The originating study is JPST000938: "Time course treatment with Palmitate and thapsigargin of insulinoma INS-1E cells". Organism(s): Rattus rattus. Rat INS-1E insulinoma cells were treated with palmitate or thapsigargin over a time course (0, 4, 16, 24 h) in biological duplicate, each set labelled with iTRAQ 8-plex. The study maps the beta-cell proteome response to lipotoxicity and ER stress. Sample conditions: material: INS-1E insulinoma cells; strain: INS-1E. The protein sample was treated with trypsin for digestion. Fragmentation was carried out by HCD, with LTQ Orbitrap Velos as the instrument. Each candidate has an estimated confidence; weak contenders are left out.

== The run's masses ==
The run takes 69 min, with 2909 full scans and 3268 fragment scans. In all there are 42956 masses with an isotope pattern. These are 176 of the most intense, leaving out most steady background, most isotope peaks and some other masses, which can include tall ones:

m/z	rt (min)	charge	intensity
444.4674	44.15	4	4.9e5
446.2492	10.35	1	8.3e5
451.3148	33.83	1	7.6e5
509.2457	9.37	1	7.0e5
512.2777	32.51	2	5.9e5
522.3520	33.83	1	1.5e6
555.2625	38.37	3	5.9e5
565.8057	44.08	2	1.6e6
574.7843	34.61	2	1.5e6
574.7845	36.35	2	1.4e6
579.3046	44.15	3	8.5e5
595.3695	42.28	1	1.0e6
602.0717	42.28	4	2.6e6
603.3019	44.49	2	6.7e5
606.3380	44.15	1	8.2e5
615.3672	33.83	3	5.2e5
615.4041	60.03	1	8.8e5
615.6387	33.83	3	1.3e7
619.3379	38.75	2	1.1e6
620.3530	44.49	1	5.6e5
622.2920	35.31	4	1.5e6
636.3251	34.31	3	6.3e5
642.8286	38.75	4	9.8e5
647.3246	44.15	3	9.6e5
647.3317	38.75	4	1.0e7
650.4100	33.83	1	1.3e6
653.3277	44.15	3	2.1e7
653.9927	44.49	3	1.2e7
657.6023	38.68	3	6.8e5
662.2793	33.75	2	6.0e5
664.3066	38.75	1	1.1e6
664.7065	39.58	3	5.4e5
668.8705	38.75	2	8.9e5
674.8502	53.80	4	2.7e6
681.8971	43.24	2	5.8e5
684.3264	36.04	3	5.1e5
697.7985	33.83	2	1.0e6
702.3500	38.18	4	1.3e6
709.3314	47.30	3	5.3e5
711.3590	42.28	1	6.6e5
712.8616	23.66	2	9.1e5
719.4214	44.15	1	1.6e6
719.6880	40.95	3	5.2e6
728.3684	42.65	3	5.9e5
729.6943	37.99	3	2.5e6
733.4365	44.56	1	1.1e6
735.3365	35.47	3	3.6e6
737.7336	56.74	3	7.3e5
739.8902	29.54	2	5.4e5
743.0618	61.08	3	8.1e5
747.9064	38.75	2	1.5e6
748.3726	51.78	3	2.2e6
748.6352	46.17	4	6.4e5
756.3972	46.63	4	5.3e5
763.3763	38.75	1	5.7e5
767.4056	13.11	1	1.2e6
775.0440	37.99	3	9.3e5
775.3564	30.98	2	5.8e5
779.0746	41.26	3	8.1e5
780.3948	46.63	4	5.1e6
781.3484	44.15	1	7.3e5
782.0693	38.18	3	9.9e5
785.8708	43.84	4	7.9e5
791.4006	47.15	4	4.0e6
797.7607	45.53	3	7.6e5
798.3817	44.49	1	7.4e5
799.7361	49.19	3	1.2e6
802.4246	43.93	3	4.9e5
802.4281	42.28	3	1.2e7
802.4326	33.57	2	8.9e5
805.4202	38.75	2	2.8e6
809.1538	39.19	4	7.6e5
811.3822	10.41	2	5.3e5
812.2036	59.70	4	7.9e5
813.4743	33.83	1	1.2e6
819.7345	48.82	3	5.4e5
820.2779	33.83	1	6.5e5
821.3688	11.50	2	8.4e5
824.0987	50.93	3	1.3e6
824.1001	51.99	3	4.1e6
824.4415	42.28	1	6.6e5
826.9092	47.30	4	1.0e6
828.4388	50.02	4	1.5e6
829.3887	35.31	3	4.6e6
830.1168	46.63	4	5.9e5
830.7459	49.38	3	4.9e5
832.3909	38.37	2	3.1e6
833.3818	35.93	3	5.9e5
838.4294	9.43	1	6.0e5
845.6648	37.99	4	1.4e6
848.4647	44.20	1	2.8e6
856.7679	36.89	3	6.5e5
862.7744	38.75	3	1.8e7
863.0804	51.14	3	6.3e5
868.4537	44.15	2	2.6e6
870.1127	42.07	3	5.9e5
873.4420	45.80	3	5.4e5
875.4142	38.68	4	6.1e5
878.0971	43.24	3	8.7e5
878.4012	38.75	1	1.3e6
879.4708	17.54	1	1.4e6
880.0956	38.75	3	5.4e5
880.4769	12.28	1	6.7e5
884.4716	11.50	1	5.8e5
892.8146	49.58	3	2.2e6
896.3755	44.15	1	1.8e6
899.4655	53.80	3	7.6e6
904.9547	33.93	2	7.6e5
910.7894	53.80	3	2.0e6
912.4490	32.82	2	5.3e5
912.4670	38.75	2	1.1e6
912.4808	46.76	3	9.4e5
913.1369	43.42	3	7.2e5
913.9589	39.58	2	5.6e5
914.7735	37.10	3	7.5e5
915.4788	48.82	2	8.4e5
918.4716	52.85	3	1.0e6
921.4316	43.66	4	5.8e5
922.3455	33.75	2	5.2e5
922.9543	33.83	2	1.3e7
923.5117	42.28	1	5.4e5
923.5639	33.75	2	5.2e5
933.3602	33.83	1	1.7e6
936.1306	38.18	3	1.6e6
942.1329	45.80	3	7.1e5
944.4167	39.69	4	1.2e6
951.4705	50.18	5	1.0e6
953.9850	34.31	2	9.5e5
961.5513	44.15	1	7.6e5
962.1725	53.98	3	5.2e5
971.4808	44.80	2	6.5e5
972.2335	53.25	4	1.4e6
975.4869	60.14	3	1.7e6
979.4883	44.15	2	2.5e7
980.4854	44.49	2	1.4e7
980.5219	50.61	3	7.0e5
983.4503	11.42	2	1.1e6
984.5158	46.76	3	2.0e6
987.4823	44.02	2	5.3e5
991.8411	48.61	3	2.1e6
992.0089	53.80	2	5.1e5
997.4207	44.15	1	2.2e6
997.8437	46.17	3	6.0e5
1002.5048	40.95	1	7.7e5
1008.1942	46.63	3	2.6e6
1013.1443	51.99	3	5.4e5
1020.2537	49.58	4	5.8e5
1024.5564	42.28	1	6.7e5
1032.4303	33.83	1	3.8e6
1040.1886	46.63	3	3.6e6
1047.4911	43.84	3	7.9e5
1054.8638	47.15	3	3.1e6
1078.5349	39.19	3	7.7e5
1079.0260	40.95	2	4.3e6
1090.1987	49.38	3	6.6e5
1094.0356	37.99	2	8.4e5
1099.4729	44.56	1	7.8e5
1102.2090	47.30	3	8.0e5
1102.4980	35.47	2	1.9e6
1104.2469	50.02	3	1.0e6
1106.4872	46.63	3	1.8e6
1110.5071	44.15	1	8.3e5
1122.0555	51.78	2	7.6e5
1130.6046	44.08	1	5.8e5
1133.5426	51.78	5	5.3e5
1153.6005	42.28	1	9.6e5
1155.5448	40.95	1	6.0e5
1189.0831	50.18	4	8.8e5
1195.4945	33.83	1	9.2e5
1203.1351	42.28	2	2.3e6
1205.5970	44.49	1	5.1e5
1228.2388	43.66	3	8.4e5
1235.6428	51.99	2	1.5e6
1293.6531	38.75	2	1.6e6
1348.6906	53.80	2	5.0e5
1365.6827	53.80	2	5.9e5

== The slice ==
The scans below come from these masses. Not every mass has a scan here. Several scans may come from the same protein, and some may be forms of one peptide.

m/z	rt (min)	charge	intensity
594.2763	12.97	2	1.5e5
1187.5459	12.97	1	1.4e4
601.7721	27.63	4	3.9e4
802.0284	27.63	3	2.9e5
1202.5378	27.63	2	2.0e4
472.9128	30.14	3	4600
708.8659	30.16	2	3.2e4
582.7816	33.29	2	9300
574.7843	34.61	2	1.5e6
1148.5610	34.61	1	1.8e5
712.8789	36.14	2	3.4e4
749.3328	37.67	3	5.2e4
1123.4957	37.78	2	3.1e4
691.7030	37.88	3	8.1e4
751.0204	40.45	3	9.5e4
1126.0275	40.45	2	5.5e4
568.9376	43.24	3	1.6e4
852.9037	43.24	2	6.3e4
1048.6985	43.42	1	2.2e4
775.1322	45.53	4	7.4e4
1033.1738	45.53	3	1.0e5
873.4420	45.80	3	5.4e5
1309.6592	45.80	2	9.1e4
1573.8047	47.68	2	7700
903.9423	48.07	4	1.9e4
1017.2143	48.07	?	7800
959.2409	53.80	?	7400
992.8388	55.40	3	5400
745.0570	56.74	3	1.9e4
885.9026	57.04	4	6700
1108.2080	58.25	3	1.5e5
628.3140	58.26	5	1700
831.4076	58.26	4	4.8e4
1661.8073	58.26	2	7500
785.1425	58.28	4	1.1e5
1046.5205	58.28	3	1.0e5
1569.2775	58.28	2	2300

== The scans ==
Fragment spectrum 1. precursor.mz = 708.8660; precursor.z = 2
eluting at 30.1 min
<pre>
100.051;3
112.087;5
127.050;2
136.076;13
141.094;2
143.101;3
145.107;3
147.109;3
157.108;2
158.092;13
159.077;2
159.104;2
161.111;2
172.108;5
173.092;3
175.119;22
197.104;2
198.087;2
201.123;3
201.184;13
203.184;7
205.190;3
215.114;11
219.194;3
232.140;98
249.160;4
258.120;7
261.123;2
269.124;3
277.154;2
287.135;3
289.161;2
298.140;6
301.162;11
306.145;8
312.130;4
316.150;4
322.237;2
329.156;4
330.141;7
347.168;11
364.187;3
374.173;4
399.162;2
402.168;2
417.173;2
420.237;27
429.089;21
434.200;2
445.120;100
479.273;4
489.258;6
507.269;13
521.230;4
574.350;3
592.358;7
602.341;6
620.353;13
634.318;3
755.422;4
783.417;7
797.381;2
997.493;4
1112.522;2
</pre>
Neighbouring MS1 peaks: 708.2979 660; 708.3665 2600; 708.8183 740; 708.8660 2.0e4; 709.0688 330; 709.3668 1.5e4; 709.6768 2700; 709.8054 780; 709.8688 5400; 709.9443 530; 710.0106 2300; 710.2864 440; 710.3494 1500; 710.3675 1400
Proposed peptide: (itraq8)-DSLYISSN(deam)GR
Assignment confidence: high
Next best: none found
Interpreted peaks:
112.09 → immonium R-NH3
136.08 → immonium Y
157.11 → y(1)-H2O+
158.09 → y(1)-NH3+
175.12 → y(1)+
201.12 → internal SL
215.11 → y(2)-NH3+
232.14 → y(2)+
249.16 → internal LY-CO
261.12 → y(5)++
277.15 → internal LY
329.16 → y(3)-H2O+
330.14 → y(3)-NH3+
347.17 → y(3)+
364.19 → internal SLY
417.17 → y(4)-NH3+
420.24 → b(1)+
434.20 → y(4)+
479.27 → a(2)+
489.26 → b(2)-H2O+
507.27 → b(2)+
521.23 → y(5)+
592.36 → a(3)+
602.34 → b(3)-H2O+
620.35 → b(3)+
634.32 → y(6)+
755.42 → a(4)+
783.42 → b(4)+
797.38 → y(7)+
997.49 → y(9)+

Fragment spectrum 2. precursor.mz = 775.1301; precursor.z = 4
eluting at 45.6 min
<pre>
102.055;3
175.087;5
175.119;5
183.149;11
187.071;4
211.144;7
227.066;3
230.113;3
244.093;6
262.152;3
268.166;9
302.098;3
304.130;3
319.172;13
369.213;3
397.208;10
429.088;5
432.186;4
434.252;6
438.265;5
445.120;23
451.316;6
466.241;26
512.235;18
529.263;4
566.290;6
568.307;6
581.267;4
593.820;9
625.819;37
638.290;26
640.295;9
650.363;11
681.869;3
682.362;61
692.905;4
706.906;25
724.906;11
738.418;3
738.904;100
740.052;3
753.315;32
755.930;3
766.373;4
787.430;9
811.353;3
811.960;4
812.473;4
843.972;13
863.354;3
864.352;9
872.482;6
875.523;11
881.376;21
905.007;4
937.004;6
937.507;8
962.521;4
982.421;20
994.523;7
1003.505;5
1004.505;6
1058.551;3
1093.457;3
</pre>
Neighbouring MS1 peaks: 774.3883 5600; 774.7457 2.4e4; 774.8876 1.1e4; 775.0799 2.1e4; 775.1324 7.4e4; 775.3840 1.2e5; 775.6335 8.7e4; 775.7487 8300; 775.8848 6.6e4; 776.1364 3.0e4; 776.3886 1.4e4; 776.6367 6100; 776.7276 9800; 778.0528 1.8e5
Proposed peptide: (itraq8)-EVIM(ox)RADDLLPLGEDQTQDGDFGSR
Assignment confidence: high
Next best: none found
Interpreted peaks:
102.06 → immonium E
175.12 → y(1)+
183.15 → internal LP-CO
187.07 → internal AD
211.14 → internal LP
230.11 → internal QT
244.09 → internal DQ
262.15 → y(2)+
268.17 → internal PLG
302.10 → internal ADD
319.17 → y(3)+
397.21 → internal PLGE
432.19 → y(8)-H2O++
434.25 → b(1)+
466.24 → y(4)+
512.24 → internal PLGED
568.31 → b(7)++
581.27 → y(5)+
625.82 → b(8)++
638.29 → y(6)+
640.30 → internal PLGEDQ
682.36 → b(9)++
738.90 → b(10)++
753.32 → y(7)+
787.43 → b(11)++
811.35 → y(15)++
843.97 → b(12)++
864.35 → y(8)-NH3+
872.48 → b(13)++
881.38 → y(8)+
937.00 → b(14)++
937.51 → b(14)++ 13C
982.42 → y(9)+
994.52 → b(15)++
1058.55 → b(16)++
1093.46 → y(10)-NH3+

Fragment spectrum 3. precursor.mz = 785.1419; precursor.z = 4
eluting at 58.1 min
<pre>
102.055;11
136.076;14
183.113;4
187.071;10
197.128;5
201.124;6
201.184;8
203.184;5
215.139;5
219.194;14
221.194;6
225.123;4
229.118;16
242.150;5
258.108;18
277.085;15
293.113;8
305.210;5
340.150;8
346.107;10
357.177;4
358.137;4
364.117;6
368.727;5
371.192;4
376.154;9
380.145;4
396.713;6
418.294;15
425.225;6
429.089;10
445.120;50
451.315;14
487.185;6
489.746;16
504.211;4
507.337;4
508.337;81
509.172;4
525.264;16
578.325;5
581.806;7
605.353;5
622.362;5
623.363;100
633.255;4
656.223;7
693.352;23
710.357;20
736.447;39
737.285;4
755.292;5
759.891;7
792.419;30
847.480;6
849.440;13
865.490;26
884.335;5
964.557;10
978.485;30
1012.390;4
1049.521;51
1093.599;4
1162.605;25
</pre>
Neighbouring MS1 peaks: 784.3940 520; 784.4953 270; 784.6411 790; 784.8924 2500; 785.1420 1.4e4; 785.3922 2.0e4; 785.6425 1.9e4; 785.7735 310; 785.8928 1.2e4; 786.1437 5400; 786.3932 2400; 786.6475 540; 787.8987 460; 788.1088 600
Proposed peptide: (itraq8)-LC(cam)DVGEAIQEVM(ox)ESYEVEIDGK(itraq8)
Assignment confidence: high
Next best: none found
Interpreted peaks:
102.06 → immonium E
136.08 → immonium Y
187.07 → internal GE
201.12 → internal EV-CO
229.12 → internal EV
242.15 → internal IQ
258.11 → internal QE
277.09 → internal M(ox)E
293.11 → internal YE
305.21 → intact tag
346.11 → internal M(ox)ES-H2O
357.18 → internal QEV
358.14 → internal EVM(ox)-H2O
364.12 → internal M(ox)ES
368.73 → y(4)++
371.19 → internal IQE
376.15 → internal EVM(ox)
380.15 → internal ESY
418.29 → b(1)+
451.32 → y(1)+
504.21 → internal QEVM(ox)
508.34 → y(2)+
578.33 → b(2)+
605.35 → y(3)-H2O+
623.36 → y(3)+
693.35 → b(3)+
736.45 → y(4)+
792.42 → b(4)+
847.48 → y(5)-H2O+
849.44 → b(5)+
865.49 → y(5)+
964.56 → y(6)+
978.49 → b(6)+
1049.52 → b(7)+
1093.60 → y(7)+
1162.61 → b(8)+

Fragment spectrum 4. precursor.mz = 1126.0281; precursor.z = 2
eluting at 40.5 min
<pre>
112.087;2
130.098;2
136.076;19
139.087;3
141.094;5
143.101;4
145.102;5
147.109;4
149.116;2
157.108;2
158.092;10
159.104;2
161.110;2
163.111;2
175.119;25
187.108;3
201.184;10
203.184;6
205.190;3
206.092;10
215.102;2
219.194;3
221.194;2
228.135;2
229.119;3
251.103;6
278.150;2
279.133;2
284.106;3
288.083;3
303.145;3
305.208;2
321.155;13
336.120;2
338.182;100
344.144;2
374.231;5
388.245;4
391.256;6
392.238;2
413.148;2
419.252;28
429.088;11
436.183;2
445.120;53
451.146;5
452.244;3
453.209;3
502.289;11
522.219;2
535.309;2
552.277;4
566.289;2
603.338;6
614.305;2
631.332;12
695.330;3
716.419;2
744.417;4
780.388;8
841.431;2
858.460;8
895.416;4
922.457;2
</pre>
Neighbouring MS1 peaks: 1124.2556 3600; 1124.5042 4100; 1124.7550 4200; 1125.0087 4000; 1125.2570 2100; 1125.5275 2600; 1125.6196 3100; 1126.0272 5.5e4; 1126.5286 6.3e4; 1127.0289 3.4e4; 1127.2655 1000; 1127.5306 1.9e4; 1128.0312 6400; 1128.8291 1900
Proposed peptide: (itraq8)-NM(ox)ELNVYGDDVEVDYR
Assignment confidence: high
Next best: none found
Interpreted peaks:
112.09 → immonium R-NH3
136.08 → immonium Y
157.11 → y(1)-H2O+
158.09 → y(1)-NH3+
175.12 → y(1)+
187.11 → internal DV-CO
215.10 → internal DV
228.14 → internal LN
229.12 → internal VE
288.08 → internal GDD
305.21 → intact tag
321.16 → y(2)-NH3+
336.12 → internal YGD
338.18 → y(2)+
344.14 → internal DVE
391.26 → a(1)+
419.25 → b(1)+
436.18 → y(3)-NH3+
451.15 → internal YGDD
453.21 → y(3)+
502.29 → b(2)-CH4SO+
552.28 → y(4)+
566.29 → b(2)+
631.33 → b(3)-CH4SO+
695.33 → b(3)+
744.42 → b(4)-CH4SO+
780.39 → y(6)+
858.46 → b(5)-CH4SO+
895.42 → y(7)+
922.46 → b(5)+

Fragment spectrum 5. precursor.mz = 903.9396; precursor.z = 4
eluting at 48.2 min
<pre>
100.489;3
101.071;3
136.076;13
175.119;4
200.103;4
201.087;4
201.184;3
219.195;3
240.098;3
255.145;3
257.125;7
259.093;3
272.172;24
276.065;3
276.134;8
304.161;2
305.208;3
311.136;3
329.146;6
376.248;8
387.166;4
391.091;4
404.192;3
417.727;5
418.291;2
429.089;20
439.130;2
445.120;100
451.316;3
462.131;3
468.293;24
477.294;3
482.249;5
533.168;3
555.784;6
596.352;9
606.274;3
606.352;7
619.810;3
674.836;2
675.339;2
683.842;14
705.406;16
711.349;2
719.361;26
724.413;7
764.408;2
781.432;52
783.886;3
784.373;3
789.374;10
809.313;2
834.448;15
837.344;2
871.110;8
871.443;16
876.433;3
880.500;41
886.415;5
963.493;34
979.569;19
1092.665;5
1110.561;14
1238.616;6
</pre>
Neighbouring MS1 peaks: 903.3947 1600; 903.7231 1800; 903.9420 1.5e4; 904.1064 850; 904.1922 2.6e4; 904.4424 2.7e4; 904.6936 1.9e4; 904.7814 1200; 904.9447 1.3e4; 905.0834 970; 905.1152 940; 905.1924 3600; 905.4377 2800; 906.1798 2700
Proposed peptide: (itraq8)-ATEVEEFQQAESTAAADC(cam)DYLVVGQQPVPR
Assignment confidence: high
Next best: none found
Interpreted peaks:
101.07 → immonium Q
136.08 → immonium Y
175.12 → y(1)+
200.10 → internal QA
201.09 → internal AE
255.15 → y(2)-NH3+
257.13 → internal QQ
259.09 → internal EE
272.17 → y(2)+
276.07 → internal DC(cam)
276.13 → internal FQ
305.21 → intact tag
311.14 → internal QAE-H2O
329.15 → internal QAE
376.25 → b(1)+
391.09 → internal DC(cam)D
404.19 → internal FQQ
439.13 → internal C(cam)DY
462.13 → internal ADC(cam)D
468.29 → y(4)+
477.29 → b(2)+
596.35 → y(5)+
705.41 → b(4)+
724.41 → y(6)+
764.41 → y(7)-NH3+
781.43 → y(7)+
834.45 → b(5)+
880.50 → y(8)+
963.49 → b(6)+
979.57 → y(9)+
1110.56 → b(7)+
1238.62 → b(8)+

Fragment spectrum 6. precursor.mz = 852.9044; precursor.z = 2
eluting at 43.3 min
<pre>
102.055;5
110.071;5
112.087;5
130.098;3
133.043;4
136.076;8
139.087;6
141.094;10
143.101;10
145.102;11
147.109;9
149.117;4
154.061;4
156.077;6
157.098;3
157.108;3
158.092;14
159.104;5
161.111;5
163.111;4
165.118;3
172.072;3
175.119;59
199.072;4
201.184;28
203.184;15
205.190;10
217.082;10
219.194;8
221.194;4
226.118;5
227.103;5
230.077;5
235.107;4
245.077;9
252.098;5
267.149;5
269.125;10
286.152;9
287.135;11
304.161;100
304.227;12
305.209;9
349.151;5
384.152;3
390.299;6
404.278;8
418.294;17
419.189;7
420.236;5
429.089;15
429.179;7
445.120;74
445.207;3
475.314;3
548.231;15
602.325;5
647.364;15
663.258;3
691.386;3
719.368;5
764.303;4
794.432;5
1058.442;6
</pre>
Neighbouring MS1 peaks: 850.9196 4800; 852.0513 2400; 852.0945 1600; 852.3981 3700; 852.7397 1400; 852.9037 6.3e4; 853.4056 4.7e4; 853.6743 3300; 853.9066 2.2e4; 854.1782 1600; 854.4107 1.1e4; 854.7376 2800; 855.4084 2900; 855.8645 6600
Proposed peptide: (itraq8)-LGGDFFTDEDER
Assignment confidence: high
Next best: none found
Interpreted peaks:
102.06 → immonium E
112.09 → immonium R-NH3
157.11 → y(1)-H2O+
158.09 → y(1)-NH3+
175.12 → y(1)+
199.07 → internal TD-H2O
217.08 → internal TD
230.08 → internal GGD
245.08 → internal DE
286.15 → y(2)-H2O+
287.14 → y(2)-NH3+
304.16 → y(2)+
305.21 → intact tag
390.30 → a(1)+
418.29 → b(1)+
419.19 → y(3)+
475.31 → b(2)+
548.23 → y(4)+
647.36 → b(4)+
663.26 → y(5)+
764.30 → y(6)+
794.43 → b(5)+
1058.44 → y(8)+

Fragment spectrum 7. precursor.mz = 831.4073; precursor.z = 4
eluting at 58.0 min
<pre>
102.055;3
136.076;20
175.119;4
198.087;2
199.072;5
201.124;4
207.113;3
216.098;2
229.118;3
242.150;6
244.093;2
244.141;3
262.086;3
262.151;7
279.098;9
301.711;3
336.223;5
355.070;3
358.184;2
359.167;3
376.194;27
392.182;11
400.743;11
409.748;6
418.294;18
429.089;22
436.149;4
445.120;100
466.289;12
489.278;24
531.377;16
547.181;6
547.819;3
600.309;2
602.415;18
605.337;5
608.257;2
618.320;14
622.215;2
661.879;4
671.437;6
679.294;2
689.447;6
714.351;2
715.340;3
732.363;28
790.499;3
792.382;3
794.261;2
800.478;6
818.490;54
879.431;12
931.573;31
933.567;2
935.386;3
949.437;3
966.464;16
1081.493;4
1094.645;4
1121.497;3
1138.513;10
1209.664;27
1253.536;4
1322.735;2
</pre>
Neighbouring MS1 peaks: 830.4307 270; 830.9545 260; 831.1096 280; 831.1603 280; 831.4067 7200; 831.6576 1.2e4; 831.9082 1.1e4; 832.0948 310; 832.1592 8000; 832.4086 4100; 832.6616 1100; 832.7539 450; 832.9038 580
Proposed peptide: (itraq8)-LLASEIYDILQSSNM(ox)ADGDSFNEINSR
Assignment confidence: high
Next best: none found
Interpreted peaks:
102.06 → immonium E
136.08 → immonium Y
175.12 → y(1)+
198.09 → internal QS-H2O
201.12 → internal DI-CO
216.10 → internal QS
229.12 → internal DI
242.15 → internal LQ
244.09 → internal NE
244.14 → y(2)-H2O+
262.09 → internal NM(ox)
262.15 → y(2)+
279.10 → internal YD
358.18 → y(3)-H2O+
359.17 → y(3)-NH3+
376.19 → y(3)+
392.18 → internal IYD
418.29 → b(1)+
436.15 → internal SSNM(ox)
489.28 → y(4)+
531.38 → b(2)+
600.31 → y(5)-H2O+
602.42 → b(3)+
618.32 → y(5)+
671.44 → b(4)-H2O+
689.45 → b(4)+
714.35 → y(6)-H2O+
715.34 → y(6)-NH3+
732.36 → y(6)+
790.50 → a(5)+
800.48 → b(5)-H2O+
818.49 → b(5)+
879.43 → y(7)+
931.57 → b(6)+
935.39 → y(17)-H2O++
949.44 → y(8)-NH3+
966.46 → y(8)+
1081.49 → y(9)+
1094.65 → b(7)+
1121.50 → y(10)-NH3+
1138.51 → y(10)+
1209.66 → b(8)+
1253.54 → y(11)+
1322.74 → b(9)+

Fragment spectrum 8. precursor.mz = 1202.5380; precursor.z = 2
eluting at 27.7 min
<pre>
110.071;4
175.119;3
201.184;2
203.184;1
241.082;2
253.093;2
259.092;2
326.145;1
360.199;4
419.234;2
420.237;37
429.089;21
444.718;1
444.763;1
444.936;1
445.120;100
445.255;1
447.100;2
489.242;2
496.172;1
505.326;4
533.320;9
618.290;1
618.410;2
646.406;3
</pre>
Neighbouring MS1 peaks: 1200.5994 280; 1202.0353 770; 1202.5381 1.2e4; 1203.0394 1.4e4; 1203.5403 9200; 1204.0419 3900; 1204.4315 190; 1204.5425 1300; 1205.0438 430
Proposed peptide: (itraq8)-DLIHDQDEEEEEEEGQR
Assignment confidence: fairly high
Next best: none found
Interpreted peaks:
110.07 → immonium H
175.12 → y(1)+
360.20 → y(3)+
420.24 → b(1)+
489.24 → y(4)+
496.17 → internal HDQD
505.33 → a(2)+
533.32 → b(2)+
618.29 → y(5)+
618.41 → a(3)+
646.41 → b(3)+

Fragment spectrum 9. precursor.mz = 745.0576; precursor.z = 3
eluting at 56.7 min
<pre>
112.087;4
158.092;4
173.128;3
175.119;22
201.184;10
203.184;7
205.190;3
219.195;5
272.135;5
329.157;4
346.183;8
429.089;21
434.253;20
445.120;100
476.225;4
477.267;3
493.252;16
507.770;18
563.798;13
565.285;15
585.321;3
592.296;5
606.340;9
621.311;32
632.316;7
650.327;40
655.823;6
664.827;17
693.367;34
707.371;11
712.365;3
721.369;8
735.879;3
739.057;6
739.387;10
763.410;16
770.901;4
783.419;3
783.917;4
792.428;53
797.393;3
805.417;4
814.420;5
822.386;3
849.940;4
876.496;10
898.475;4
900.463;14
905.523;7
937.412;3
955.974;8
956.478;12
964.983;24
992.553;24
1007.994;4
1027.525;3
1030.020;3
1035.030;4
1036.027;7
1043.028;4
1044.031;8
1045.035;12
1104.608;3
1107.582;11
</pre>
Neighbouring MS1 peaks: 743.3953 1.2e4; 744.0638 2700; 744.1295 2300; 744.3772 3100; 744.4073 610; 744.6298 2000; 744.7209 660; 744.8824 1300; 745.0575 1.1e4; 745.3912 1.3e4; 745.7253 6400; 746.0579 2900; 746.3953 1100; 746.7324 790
Proposed peptide: none found

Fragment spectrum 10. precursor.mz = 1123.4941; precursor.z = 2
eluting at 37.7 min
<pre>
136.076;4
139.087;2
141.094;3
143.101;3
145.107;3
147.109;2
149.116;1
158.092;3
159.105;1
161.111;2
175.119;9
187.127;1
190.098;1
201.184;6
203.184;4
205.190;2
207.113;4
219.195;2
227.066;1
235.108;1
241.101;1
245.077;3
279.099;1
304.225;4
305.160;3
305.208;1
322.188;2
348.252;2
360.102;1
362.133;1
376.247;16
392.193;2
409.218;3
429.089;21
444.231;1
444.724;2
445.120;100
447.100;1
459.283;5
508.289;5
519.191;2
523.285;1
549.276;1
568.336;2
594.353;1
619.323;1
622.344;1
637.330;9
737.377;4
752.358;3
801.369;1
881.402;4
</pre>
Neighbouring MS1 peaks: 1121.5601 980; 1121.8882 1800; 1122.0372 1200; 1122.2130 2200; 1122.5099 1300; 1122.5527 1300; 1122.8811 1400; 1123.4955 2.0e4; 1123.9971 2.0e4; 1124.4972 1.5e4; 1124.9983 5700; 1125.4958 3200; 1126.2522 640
Proposed peptide: (itraq8)-AM(ox)YDYSAQDEDEVSFR
Assignment confidence: high
Next best: none found
Interpreted peaks:
136.08 → immonium Y
158.09 → y(1)-NH3+
175.12 → y(1)+
305.16 → y(2)-NH3+
305.21 → intact tag
322.19 → y(2)+
348.25 → a(1)+
360.10 → internal DED
376.25 → b(1)+
392.19 → y(3)-NH3+
409.22 → y(3)+
459.28 → b(2)-CH4SO+
508.29 → y(4)+
523.29 → b(2)+
619.32 → y(5)-H2O+
622.34 → b(3)-CH4SO+
637.33 → y(5)+
737.38 → b(4)-CH4SO+
752.36 → y(6)+
801.37 → b(4)+
881.40 → y(7)+

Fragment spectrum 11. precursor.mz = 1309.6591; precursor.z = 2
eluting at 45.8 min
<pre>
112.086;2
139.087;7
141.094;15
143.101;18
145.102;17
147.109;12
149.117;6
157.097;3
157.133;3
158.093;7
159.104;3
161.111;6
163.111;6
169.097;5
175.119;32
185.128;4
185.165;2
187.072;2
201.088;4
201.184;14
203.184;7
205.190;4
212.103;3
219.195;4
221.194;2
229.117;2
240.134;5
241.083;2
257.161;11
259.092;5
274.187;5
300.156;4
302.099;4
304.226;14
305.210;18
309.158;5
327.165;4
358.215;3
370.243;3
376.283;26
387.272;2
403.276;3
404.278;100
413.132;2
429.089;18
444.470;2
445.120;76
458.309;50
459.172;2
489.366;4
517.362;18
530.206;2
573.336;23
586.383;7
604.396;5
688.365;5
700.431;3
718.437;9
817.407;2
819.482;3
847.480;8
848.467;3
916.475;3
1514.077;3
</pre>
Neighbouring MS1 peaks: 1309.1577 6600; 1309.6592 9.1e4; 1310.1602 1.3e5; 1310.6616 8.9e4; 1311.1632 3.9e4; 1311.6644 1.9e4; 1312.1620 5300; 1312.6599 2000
Proposed peptide: (itraq8)-VLSNEPAASAAEEEVEDDALVR
Assignment confidence: high
Next best: none found
Interpreted peaks:
112.09 → immonium R-NH3
157.13 → internal AL-CO
158.09 → y(1)-NH3+
169.10 → internal PA
175.12 → y(1)+
185.13 → internal AL
187.07 → internal DA
201.09 → internal AE
229.12 → internal EV
240.13 → internal PAA
241.08 → internal EE-H2O
257.16 → y(2)-NH3+
259.09 → internal EE
274.19 → y(2)+
300.16 → internal DAL
302.10 → internal DDA
305.21 → intact tag
327.17 → internal PAAS
370.24 → y(3)-NH3+
376.28 → a(1)+
387.27 → y(3)+
404.28 → b(1)+
458.31 → y(4)+
459.17 → internal AEEE
489.37 → a(2)+
517.36 → b(2)+
573.34 → y(5)+
586.38 → b(3)-H2O+
604.40 → b(3)+
688.37 → y(6)+
700.43 → b(4)-H2O+
718.44 → b(4)+
817.41 → y(7)+
819.48 → a(5)+
847.48 → b(5)+
916.48 → y(8)+

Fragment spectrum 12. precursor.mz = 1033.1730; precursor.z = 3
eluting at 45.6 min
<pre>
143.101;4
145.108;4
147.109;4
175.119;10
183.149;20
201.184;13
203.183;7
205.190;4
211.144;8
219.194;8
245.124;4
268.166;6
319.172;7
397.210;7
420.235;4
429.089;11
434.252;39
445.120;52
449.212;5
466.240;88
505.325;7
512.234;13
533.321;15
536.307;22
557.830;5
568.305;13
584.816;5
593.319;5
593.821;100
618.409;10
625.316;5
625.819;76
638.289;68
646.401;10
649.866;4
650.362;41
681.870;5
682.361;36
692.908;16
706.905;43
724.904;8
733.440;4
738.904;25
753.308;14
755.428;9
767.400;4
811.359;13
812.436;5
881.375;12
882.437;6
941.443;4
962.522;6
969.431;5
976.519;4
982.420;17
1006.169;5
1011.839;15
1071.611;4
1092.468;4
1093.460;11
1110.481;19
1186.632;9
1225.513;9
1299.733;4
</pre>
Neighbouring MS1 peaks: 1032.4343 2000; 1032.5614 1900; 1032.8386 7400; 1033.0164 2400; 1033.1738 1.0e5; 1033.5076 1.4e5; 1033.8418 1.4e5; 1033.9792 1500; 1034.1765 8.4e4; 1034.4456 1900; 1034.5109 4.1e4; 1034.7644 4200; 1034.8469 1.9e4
The same neutral mass as scan 2, in a different charge state and at about the same time. The peaks in common include scan 2's y(1)+, y(3)+, y(4)+, y(6)+, y(7)+, y(8)+, y(9)+ and y(15)++.
Proposed peptide: (itraq8)-EVIM(ox)RADDLLPLGEDQTQDGDFGSR
Assignment confidence: high
Next best: none found
Interpreted peaks:
175.12 → y(1)+
183.15 → internal LP-CO
211.14 → internal LP
245.12 → y(2)-NH3+
268.17 → internal PLG
319.17 → y(3)+
397.21 → internal PLGE
434.25 → b(1)+
449.21 → y(4)-NH3+
466.24 → y(4)+
505.33 → a(2)+
512.23 → internal PLGED
533.32 → b(2)+
568.31 → b(7)++
618.41 → a(3)+
625.82 → b(8)++
638.29 → y(6)+
646.40 → b(3)+
682.36 → b(9)++
738.90 → b(10)++
753.31 → y(7)+
811.36 → y(15)++
881.38 → y(8)+
982.42 → y(9)+
1011.84 → precursor-CH4SO+++
1071.61 → b(7)-CH4SO+
1092.47 → y(10)-H2O+
1093.46 → y(10)-NH3+
1110.48 → y(10)+
1186.63 → b(8)-CH4SO+
1225.51 → y(11)+
1299.73 → b(9)-CH4SO+

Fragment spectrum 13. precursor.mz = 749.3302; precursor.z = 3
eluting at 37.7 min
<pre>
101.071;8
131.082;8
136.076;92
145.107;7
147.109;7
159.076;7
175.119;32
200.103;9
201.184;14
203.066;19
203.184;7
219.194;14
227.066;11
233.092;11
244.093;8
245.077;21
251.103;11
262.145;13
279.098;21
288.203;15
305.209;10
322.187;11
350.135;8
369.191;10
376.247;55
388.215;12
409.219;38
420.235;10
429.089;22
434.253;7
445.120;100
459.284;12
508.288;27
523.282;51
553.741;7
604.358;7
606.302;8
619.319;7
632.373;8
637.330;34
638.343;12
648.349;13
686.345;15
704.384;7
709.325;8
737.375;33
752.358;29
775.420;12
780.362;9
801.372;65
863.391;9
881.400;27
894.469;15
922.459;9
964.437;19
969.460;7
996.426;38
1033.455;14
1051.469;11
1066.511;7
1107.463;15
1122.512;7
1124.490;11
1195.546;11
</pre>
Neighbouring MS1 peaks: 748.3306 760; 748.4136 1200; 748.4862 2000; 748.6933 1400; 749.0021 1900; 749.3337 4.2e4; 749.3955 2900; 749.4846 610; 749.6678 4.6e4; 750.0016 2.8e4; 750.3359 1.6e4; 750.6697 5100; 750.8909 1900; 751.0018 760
Same neutral mass as scan 10, in a different charge state and at about the same time. Shared peaks include scan 10's b(4)+, y(1)+, y(2)+, y(3)+, y(4)+, y(5)+, y(6)+ and y(7)+.
Proposed peptide: (itraq8)-AM(ox)YDYSAQDEDEVSFR
Assignment confidence: high
Next best: none found
Interpreted peaks:
101.07 → immonium Q
131.08 → internal SA-CO
136.08 → immonium Y
159.08 → internal SA
175.12 → y(1)+
200.10 → internal AQ
227.07 → internal DE-H2O
233.09 → internal YS-H2O
244.09 → internal QD
245.08 → internal DE
251.10 → internal YS
279.10 → internal YD
305.21 → intact tag
322.19 → y(2)+
376.25 → b(1)+
409.22 → y(3)+
459.28 → b(2)-CH4SO+
508.29 → y(4)+
523.28 → b(2)+
553.74 → y(9)-H2O++
619.32 → y(5)-H2O+
637.33 → y(5)+
638.34 → y(5)+ 13C
686.35 → b(3)+
737.38 → b(4)-CH4SO+
752.36 → y(6)+
801.37 → b(4)+
863.39 → y(7)-H2O+
881.40 → y(7)+
964.44 → b(5)+
996.43 → y(8)+
1033.46 → b(6)-H2O+
1051.47 → b(6)+
1107.46 → y(9)-NH3+
1122.51 → b(7)+
1124.49 → y(9)+

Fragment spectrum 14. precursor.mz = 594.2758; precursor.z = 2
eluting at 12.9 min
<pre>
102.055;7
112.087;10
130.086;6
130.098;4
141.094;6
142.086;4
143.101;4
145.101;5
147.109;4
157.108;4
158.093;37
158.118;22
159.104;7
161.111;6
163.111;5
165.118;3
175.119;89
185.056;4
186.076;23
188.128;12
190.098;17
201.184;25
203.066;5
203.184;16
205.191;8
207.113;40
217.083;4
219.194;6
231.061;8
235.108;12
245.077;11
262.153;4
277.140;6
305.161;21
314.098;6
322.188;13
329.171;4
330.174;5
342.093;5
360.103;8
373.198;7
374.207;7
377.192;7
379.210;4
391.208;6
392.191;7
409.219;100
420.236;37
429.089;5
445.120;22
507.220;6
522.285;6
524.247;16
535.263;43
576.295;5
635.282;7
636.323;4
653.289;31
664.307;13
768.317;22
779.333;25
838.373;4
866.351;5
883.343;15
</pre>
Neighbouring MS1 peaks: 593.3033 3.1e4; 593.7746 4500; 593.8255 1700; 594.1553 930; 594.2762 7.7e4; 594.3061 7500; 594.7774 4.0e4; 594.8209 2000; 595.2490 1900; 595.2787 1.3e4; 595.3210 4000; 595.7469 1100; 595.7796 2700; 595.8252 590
Proposed peptide: (itraq8)-DDEDSFR
Assignment confidence: high
Next best: none found
Interpreted peaks:
102.06 → immonium E
112.09 → immonium R-NH3
157.11 → y(1)-H2O+
158.09 → y(1)-NH3+
175.12 → y(1)+
185.06 → internal DS-H2O
203.07 → internal DS
207.11 → internal SF-CO
217.08 → internal DE-CO
235.11 → internal SF
245.08 → internal DE
305.16 → y(2)-NH3+
322.19 → y(2)+
342.09 → internal DED-H2O
360.10 → internal DED
391.21 → y(3)-H2O+
392.19 → y(3)-NH3+
409.22 → y(3)+
420.24 → b(1)+
507.22 → y(4)-NH3+
524.25 → y(4)+
535.26 → b(2)+
635.28 → y(5)-H2O+
653.29 → y(5)+
664.31 → b(3)+
768.32 → y(6)+
779.33 → b(4)+

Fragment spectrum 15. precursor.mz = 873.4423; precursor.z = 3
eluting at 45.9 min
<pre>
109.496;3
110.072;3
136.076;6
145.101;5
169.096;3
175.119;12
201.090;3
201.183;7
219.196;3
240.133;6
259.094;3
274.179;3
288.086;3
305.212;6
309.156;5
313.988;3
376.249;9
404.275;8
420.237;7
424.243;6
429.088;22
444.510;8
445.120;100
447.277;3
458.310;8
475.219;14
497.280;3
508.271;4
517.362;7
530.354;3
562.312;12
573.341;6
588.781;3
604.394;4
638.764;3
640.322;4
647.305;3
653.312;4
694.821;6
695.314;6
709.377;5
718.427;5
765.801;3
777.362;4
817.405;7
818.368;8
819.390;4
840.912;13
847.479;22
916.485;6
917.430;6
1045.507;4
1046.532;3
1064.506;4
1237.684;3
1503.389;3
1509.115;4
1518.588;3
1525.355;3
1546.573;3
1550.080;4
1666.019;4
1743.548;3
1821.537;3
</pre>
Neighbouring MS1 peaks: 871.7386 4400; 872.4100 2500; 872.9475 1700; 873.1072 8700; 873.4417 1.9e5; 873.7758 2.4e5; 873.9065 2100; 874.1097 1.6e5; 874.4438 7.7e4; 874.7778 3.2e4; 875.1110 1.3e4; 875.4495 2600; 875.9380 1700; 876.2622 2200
Same neutral mass as scan 11, at another charge and at about the same time. Shared peaks include that scan's b(3)+, b(4)+, b(5)+, y(1)+, y(4)+, y(5)+, y(7)+ and y(8)+.
Proposed peptide: (itraq8)-VLSNEPAASAAEEEVEDDALVR
Assignment confidence: high
Next best: none found
Interpreted peaks:
175.12 → y(1)+
240.13 → internal PAA
274.18 → y(2)+
305.21 → intact tag
404.28 → b(1)+
458.31 → y(4)+
517.36 → b(2)+
573.34 → y(5)+
604.39 → b(3)+
718.43 → b(4)+
817.41 → y(7)+
847.48 → b(5)+
916.49 → y(8)+
1045.51 → y(9)+

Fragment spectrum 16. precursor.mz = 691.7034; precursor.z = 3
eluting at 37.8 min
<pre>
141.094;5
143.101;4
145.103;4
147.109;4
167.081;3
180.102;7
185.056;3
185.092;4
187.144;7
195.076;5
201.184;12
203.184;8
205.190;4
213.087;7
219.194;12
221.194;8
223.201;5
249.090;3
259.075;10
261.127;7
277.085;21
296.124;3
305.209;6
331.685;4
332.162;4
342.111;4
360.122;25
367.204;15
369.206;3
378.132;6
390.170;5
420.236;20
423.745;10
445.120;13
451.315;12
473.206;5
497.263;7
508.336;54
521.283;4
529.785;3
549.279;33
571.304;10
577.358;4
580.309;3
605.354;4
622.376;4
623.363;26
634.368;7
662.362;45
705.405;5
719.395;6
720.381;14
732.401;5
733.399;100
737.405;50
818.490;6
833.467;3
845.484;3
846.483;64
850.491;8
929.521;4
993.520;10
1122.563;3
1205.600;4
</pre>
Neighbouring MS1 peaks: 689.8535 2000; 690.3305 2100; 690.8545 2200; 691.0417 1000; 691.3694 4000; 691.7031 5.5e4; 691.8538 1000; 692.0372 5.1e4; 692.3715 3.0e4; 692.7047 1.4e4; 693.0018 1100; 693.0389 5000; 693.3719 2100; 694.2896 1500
Proposed peptide: (itraq8)-DEIAIM(ox)ETINN(deam)GK(itraq8)
Assignment confidence: fairly high
Next best: none found
Interpreted peaks:
249.09 → internal M(ox)E-CO
259.08 → internal M(ox)E-H2O
261.13 → internal IM(ox)
277.09 → internal M(ox)E
305.21 → intact tag
332.16 → internal AIM(ox)
360.12 → internal M(ox)ET-H2O
369.21 → y(4)++
378.13 → internal M(ox)ET
390.17 → internal IM(ox)E
420.24 → b(1)+
451.32 → y(1)+
508.34 → y(2)+
521.28 → a(2)+
549.28 → b(2)+
605.35 → y(3)-H2O+
623.36 → y(3)+
634.37 → a(3)+
662.36 → b(3)+
705.41 → a(4)+
719.40 → y(4)-H2O+
720.38 → y(4)-NH3+
733.40 → b(4)+
737.41 → y(4)+
818.49 → a(5)+
833.47 → y(5)-NH3+
846.48 → b(5)+
850.49 → y(5)+
929.52 → b(6)-CH4SO+
993.52 → b(6)+
1122.56 → b(7)+
1205.60 → b(8)-H2O+

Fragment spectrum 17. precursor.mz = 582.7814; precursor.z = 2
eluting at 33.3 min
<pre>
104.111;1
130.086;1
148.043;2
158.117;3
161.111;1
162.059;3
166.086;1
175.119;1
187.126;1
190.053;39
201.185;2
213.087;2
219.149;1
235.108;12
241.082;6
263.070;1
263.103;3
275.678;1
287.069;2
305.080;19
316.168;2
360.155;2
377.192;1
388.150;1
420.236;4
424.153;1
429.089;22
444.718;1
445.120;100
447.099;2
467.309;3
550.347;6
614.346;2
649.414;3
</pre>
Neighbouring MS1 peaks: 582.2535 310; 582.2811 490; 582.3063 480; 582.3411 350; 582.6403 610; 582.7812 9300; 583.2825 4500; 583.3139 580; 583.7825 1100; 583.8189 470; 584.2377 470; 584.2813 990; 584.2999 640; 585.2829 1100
Proposed peptide: (ac)-M(ox)AVAAM(ox)AGRGR
Assignment confidence: fairly high
Next best: none found
Interpreted peaks:
162.06 → a(1)+
175.12 → y(1)+
190.05 → b(1)+
360.16 → b(3)+

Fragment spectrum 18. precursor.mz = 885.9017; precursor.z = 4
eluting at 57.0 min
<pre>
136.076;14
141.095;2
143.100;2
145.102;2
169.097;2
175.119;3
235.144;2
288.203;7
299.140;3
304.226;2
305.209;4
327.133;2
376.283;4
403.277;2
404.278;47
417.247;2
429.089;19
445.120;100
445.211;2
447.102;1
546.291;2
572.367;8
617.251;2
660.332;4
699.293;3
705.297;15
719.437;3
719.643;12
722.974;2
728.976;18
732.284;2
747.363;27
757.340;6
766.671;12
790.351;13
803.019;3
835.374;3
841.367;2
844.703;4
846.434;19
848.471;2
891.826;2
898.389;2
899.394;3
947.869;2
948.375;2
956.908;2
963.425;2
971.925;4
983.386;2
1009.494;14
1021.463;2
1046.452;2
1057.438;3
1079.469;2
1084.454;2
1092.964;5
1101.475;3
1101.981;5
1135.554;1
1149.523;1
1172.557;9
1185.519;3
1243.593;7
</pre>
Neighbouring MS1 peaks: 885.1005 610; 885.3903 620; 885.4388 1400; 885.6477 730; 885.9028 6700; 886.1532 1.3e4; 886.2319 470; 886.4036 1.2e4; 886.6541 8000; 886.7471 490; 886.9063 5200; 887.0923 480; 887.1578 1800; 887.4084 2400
Proposed peptide: none found

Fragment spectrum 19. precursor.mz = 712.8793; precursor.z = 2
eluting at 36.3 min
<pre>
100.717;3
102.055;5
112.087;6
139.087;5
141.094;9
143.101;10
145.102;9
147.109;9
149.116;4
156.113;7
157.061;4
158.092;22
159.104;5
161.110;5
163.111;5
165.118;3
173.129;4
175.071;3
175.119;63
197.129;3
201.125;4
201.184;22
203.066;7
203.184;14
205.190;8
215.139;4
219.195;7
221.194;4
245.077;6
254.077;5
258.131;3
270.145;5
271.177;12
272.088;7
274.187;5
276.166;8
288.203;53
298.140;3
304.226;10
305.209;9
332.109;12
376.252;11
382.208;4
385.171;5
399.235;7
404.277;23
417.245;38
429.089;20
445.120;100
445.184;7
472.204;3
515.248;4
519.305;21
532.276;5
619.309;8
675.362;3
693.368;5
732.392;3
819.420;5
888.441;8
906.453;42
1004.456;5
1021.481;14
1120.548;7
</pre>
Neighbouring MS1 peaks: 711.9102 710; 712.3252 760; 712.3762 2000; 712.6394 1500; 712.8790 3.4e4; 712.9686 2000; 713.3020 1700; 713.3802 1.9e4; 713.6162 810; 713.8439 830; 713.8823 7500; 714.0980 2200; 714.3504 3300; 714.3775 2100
Proposed peptide: (itraq8)-VN(deam)SSLSDELR
Assignment confidence: high
Next best: none found
Interpreted peaks:
102.06 → immonium E
112.09 → immonium R-NH3
157.06 → internal SS-H2O
158.09 → y(1)-NH3+
173.13 → internal SL-CO
175.07 → internal SS
175.12 → y(1)+
201.13 → internal SL
203.07 → internal N(deam)S
245.08 → internal DE
271.18 → y(2)-NH3+
288.20 → y(2)+
305.21 → intact tag
332.11 → internal SDE
399.24 → y(3)-H2O+
404.28 → b(1)+
417.25 → y(3)+
515.25 → y(4)-NH3+
519.31 → b(2)+
532.28 → y(4)+
619.31 → y(5)+
675.36 → b(4)-H2O+
693.37 → b(4)+
732.39 → y(6)+
819.42 → y(7)+
888.44 → y(8)-H2O+
906.45 → y(8)+
1004.46 → y(9)-NH3+
1021.48 → y(9)+
1120.55 → b(8)-NH3+

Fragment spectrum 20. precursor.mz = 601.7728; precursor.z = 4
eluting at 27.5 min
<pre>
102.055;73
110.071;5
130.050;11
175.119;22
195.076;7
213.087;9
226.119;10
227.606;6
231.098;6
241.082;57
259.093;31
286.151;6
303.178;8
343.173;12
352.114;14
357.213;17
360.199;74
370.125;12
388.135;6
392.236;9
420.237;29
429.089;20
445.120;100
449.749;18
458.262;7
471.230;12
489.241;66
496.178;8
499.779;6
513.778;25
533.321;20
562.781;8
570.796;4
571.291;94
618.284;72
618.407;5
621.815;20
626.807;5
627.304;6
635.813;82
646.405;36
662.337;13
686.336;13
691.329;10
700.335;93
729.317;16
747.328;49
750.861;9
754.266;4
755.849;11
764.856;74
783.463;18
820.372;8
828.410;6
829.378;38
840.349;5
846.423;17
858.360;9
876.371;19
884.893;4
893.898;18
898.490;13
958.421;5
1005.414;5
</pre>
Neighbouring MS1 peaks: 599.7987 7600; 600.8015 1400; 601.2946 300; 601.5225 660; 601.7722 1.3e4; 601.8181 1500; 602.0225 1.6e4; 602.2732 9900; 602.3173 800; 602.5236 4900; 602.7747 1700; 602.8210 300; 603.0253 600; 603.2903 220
Same neutral mass as scan 8, in a different charge state and at about the same time. Recurring here: scan 8's b(1)+, b(2)+, b(3)+, y(1)+, y(3)+, y(4)+ and y(5)+.
Proposed peptide: (itraq8)-DLIHDQDEEEEEEEGQR
Assignment confidence: high
Next best: none found
Interpreted peaks:
102.06 → immonium E
110.07 → immonium H
175.12 → y(1)+
231.10 → internal EE-CO
241.08 → internal EE-H2O
259.09 → internal EE
286.15 → y(2)-NH3+
303.18 → y(2)+
343.17 → y(3)-NH3+
360.20 → y(3)+
370.13 → internal EEE-H2O
388.14 → internal EEE
392.24 → b(4)++
420.24 → b(1)+
449.75 → b(5)++
471.23 → y(4)-H2O+
489.24 → y(4)+
496.18 → internal HDQD
513.78 → b(6)++
533.32 → b(2)+
562.78 → b(7)-NH3++
571.29 → b(7)++
618.28 → y(5)+
618.41 → a(3)+
626.81 → b(8)-H2O++
627.30 → b(8)-NH3++
635.81 → b(8)++
646.41 → b(3)+
691.33 → b(9)-H2O++
700.34 → b(9)++
729.32 → y(6)-H2O+
747.33 → y(6)+
755.85 → b(10)-H2O++
764.86 → b(10)++
783.46 → b(4)+
820.37 → b(11)-H2O++
829.38 → b(11)++
858.36 → y(7)-H2O+
876.37 → y(7)+
884.89 → b(12)-H2O++
893.90 → b(12)++
898.49 → b(5)+
958.42 → b(13)++
1005.41 → y(8)+

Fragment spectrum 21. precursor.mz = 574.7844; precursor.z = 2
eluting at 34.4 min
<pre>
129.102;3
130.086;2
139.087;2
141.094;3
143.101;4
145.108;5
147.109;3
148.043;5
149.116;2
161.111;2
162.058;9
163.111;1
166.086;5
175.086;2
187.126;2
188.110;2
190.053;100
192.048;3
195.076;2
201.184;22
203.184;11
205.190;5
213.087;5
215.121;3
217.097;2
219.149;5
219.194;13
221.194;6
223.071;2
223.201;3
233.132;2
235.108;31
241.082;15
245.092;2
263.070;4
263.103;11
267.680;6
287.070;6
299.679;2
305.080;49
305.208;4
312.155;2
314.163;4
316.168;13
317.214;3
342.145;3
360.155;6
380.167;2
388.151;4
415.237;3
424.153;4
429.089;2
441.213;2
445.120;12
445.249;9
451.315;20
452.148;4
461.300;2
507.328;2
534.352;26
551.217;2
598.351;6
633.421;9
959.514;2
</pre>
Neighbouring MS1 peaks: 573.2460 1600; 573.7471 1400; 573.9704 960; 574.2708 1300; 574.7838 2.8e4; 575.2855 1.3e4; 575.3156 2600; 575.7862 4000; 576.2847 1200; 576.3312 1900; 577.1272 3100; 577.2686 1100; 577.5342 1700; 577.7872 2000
Proposed peptide: (ac)-M(ox)AVAAMAGRGR
Assignment confidence: fairly high
Next best: none found
Interpreted peaks:
162.06 → a(1)+
190.05 → b(1)+
215.12 → y(2)-NH3+
342.15 → b(3)-H2O+
360.16 → b(3)+
445.25 → y(4)+
959.51 → y(10)+

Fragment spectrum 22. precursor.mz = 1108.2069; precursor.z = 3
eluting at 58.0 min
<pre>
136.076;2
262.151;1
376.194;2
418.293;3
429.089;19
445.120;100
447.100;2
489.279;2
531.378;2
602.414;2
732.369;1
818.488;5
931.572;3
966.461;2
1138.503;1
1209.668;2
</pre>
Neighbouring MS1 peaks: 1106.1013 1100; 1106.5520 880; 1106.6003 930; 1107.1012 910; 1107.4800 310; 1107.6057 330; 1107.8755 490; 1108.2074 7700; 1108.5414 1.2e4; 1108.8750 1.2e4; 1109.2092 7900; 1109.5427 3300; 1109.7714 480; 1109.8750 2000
Same neutral mass as scan 7, at another charge and at about the same time. The peaks in common include that scan's b(6)+, b(8)+, y(2)+, y(3)+, y(4)+, y(6)+, y(8)+ and y(10)+.
Proposed peptide: (itraq8)-LLASEIYDILQSSNM(ox)ADGDSFNEINSR
Assignment confidence: fairly high
Next best: none found
Interpreted peaks:
136.08 → immonium Y
262.15 → y(2)+
376.19 → y(3)+
418.29 → b(1)+
489.28 → y(4)+
531.38 → b(2)+
602.41 → b(3)+
732.37 → y(6)+
818.49 → b(5)+
931.57 → b(6)+
966.46 → y(8)+
1138.50 → y(10)+
1209.67 → b(8)+

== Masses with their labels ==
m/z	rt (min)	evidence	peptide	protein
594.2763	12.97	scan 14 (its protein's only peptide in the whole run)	(itraq8)-DDEDSFR	Xrn2 (rests on one peptide)
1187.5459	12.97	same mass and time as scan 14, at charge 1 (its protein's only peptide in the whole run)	(itraq8)-DDEDSFR	Xrn2 (rests on one peptide)
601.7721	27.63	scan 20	(itraq8)-DLIHDQDEEEEEEEGQR	Nsfl1c
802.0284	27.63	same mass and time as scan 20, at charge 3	(itraq8)-DLIHDQDEEEEEEEGQR	Nsfl1c
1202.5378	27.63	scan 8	(itraq8)-DLIHDQDEEEEEEEGQR	Nsfl1c
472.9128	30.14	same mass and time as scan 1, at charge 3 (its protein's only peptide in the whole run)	(itraq8)-DSLYISSN(deam)GR	Cep170b (rests on one peptide)
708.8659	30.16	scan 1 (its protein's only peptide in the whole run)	(itraq8)-DSLYISSN(deam)GR	Cep170b (rests on one peptide)
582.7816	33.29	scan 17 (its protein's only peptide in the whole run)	(ac)-M(ox)AVAAM(ox)AGRGR	Sapcd2 (rests on one peptide)
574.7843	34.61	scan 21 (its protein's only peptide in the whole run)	(ac)-M(ox)AVAAMAGRGR	Sapcd2 (rests on one peptide)
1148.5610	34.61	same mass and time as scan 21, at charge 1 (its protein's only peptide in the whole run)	(ac)-M(ox)AVAAMAGRGR	Sapcd2 (rests on one peptide)
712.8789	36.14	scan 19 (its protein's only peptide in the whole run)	(itraq8)-VN(deam)SSLSDELR	Git1 (rests on one peptide)
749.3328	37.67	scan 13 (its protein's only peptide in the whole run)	(itraq8)-AM(ox)YDYSAQDEDEVSFR	Nebl (rests on one peptide)
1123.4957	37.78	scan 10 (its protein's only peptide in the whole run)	(itraq8)-AM(ox)YDYSAQDEDEVSFR	Nebl (rests on one peptide)
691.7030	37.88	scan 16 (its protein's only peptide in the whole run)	(itraq8)-DEIAIM(ox)ETINN(deam)GK(itraq8)	Aldh9a1 (rests on one peptide)
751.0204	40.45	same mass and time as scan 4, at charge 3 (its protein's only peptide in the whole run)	(itraq8)-NM(ox)ELNVYGDDVEVDYR	Pigk (rests on one peptide)
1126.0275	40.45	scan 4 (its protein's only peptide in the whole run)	(itraq8)-NM(ox)ELNVYGDDVEVDYR	Pigk (rests on one peptide)
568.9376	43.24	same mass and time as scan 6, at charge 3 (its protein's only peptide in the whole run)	(itraq8)-LGGDFFTDEDER	Pde2a (rests on one peptide)
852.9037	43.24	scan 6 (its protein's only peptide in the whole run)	(itraq8)-LGGDFFTDEDER	Pde2a (rests on one peptide)
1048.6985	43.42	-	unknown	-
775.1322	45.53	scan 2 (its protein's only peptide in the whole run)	(itraq8)-EVIM(ox)RADDLLPLGEDQTQDGDFGSR	Sart1 (rests on one peptide)
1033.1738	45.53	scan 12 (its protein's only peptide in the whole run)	(itraq8)-EVIM(ox)RADDLLPLGEDQTQDGDFGSR	Sart1 (rests on one peptide)
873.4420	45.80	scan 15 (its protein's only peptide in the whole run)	(itraq8)-VLSNEPAASAAEEEVEDDALVR	Tbcd (rests on one peptide)
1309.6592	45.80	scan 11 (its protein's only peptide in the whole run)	(itraq8)-VLSNEPAASAAEEEVEDDALVR	Tbcd (rests on one peptide)
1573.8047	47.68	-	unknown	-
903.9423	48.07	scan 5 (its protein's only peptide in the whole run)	(itraq8)-ATEVEEFQQAESTAAADC(cam)DYLVVGQQPVPR	Ralgapa2 (rests on one peptide)
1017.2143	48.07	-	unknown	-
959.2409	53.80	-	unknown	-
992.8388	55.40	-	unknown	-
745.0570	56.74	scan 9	unknown	-
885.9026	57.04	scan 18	unknown	-
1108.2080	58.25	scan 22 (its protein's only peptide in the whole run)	(itraq8)-LLASEIYDILQSSNM(ox)ADGDSFNEINSR	Armc1 (rests on one peptide)
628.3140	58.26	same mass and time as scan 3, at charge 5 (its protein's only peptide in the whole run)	(itraq8)-LC(cam)DVGEAIQEVM(ox)ESYEVEIDGK(itraq8)	Metap2 (rests on one peptide)
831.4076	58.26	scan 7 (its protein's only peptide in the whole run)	(itraq8)-LLASEIYDILQSSNM(ox)ADGDSFNEINSR	Armc1 (rests on one peptide)
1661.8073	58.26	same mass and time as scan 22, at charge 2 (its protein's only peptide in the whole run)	(itraq8)-LLASEIYDILQSSNM(ox)ADGDSFNEINSR	Armc1 (rests on one peptide)
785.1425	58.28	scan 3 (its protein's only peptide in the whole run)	(itraq8)-LC(cam)DVGEAIQEVM(ox)ESYEVEIDGK(itraq8)	Metap2 (rests on one peptide)
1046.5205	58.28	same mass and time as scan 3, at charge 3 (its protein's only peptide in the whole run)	(itraq8)-LC(cam)DVGEAIQEVM(ox)ESYEVEIDGK(itraq8)	Metap2 (rests on one peptide)
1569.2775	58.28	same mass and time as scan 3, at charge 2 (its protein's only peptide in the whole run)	(itraq8)-LC(cam)DVGEAIQEVM(ox)ESYEVEIDGK(itraq8)	Metap2 (rests on one peptide)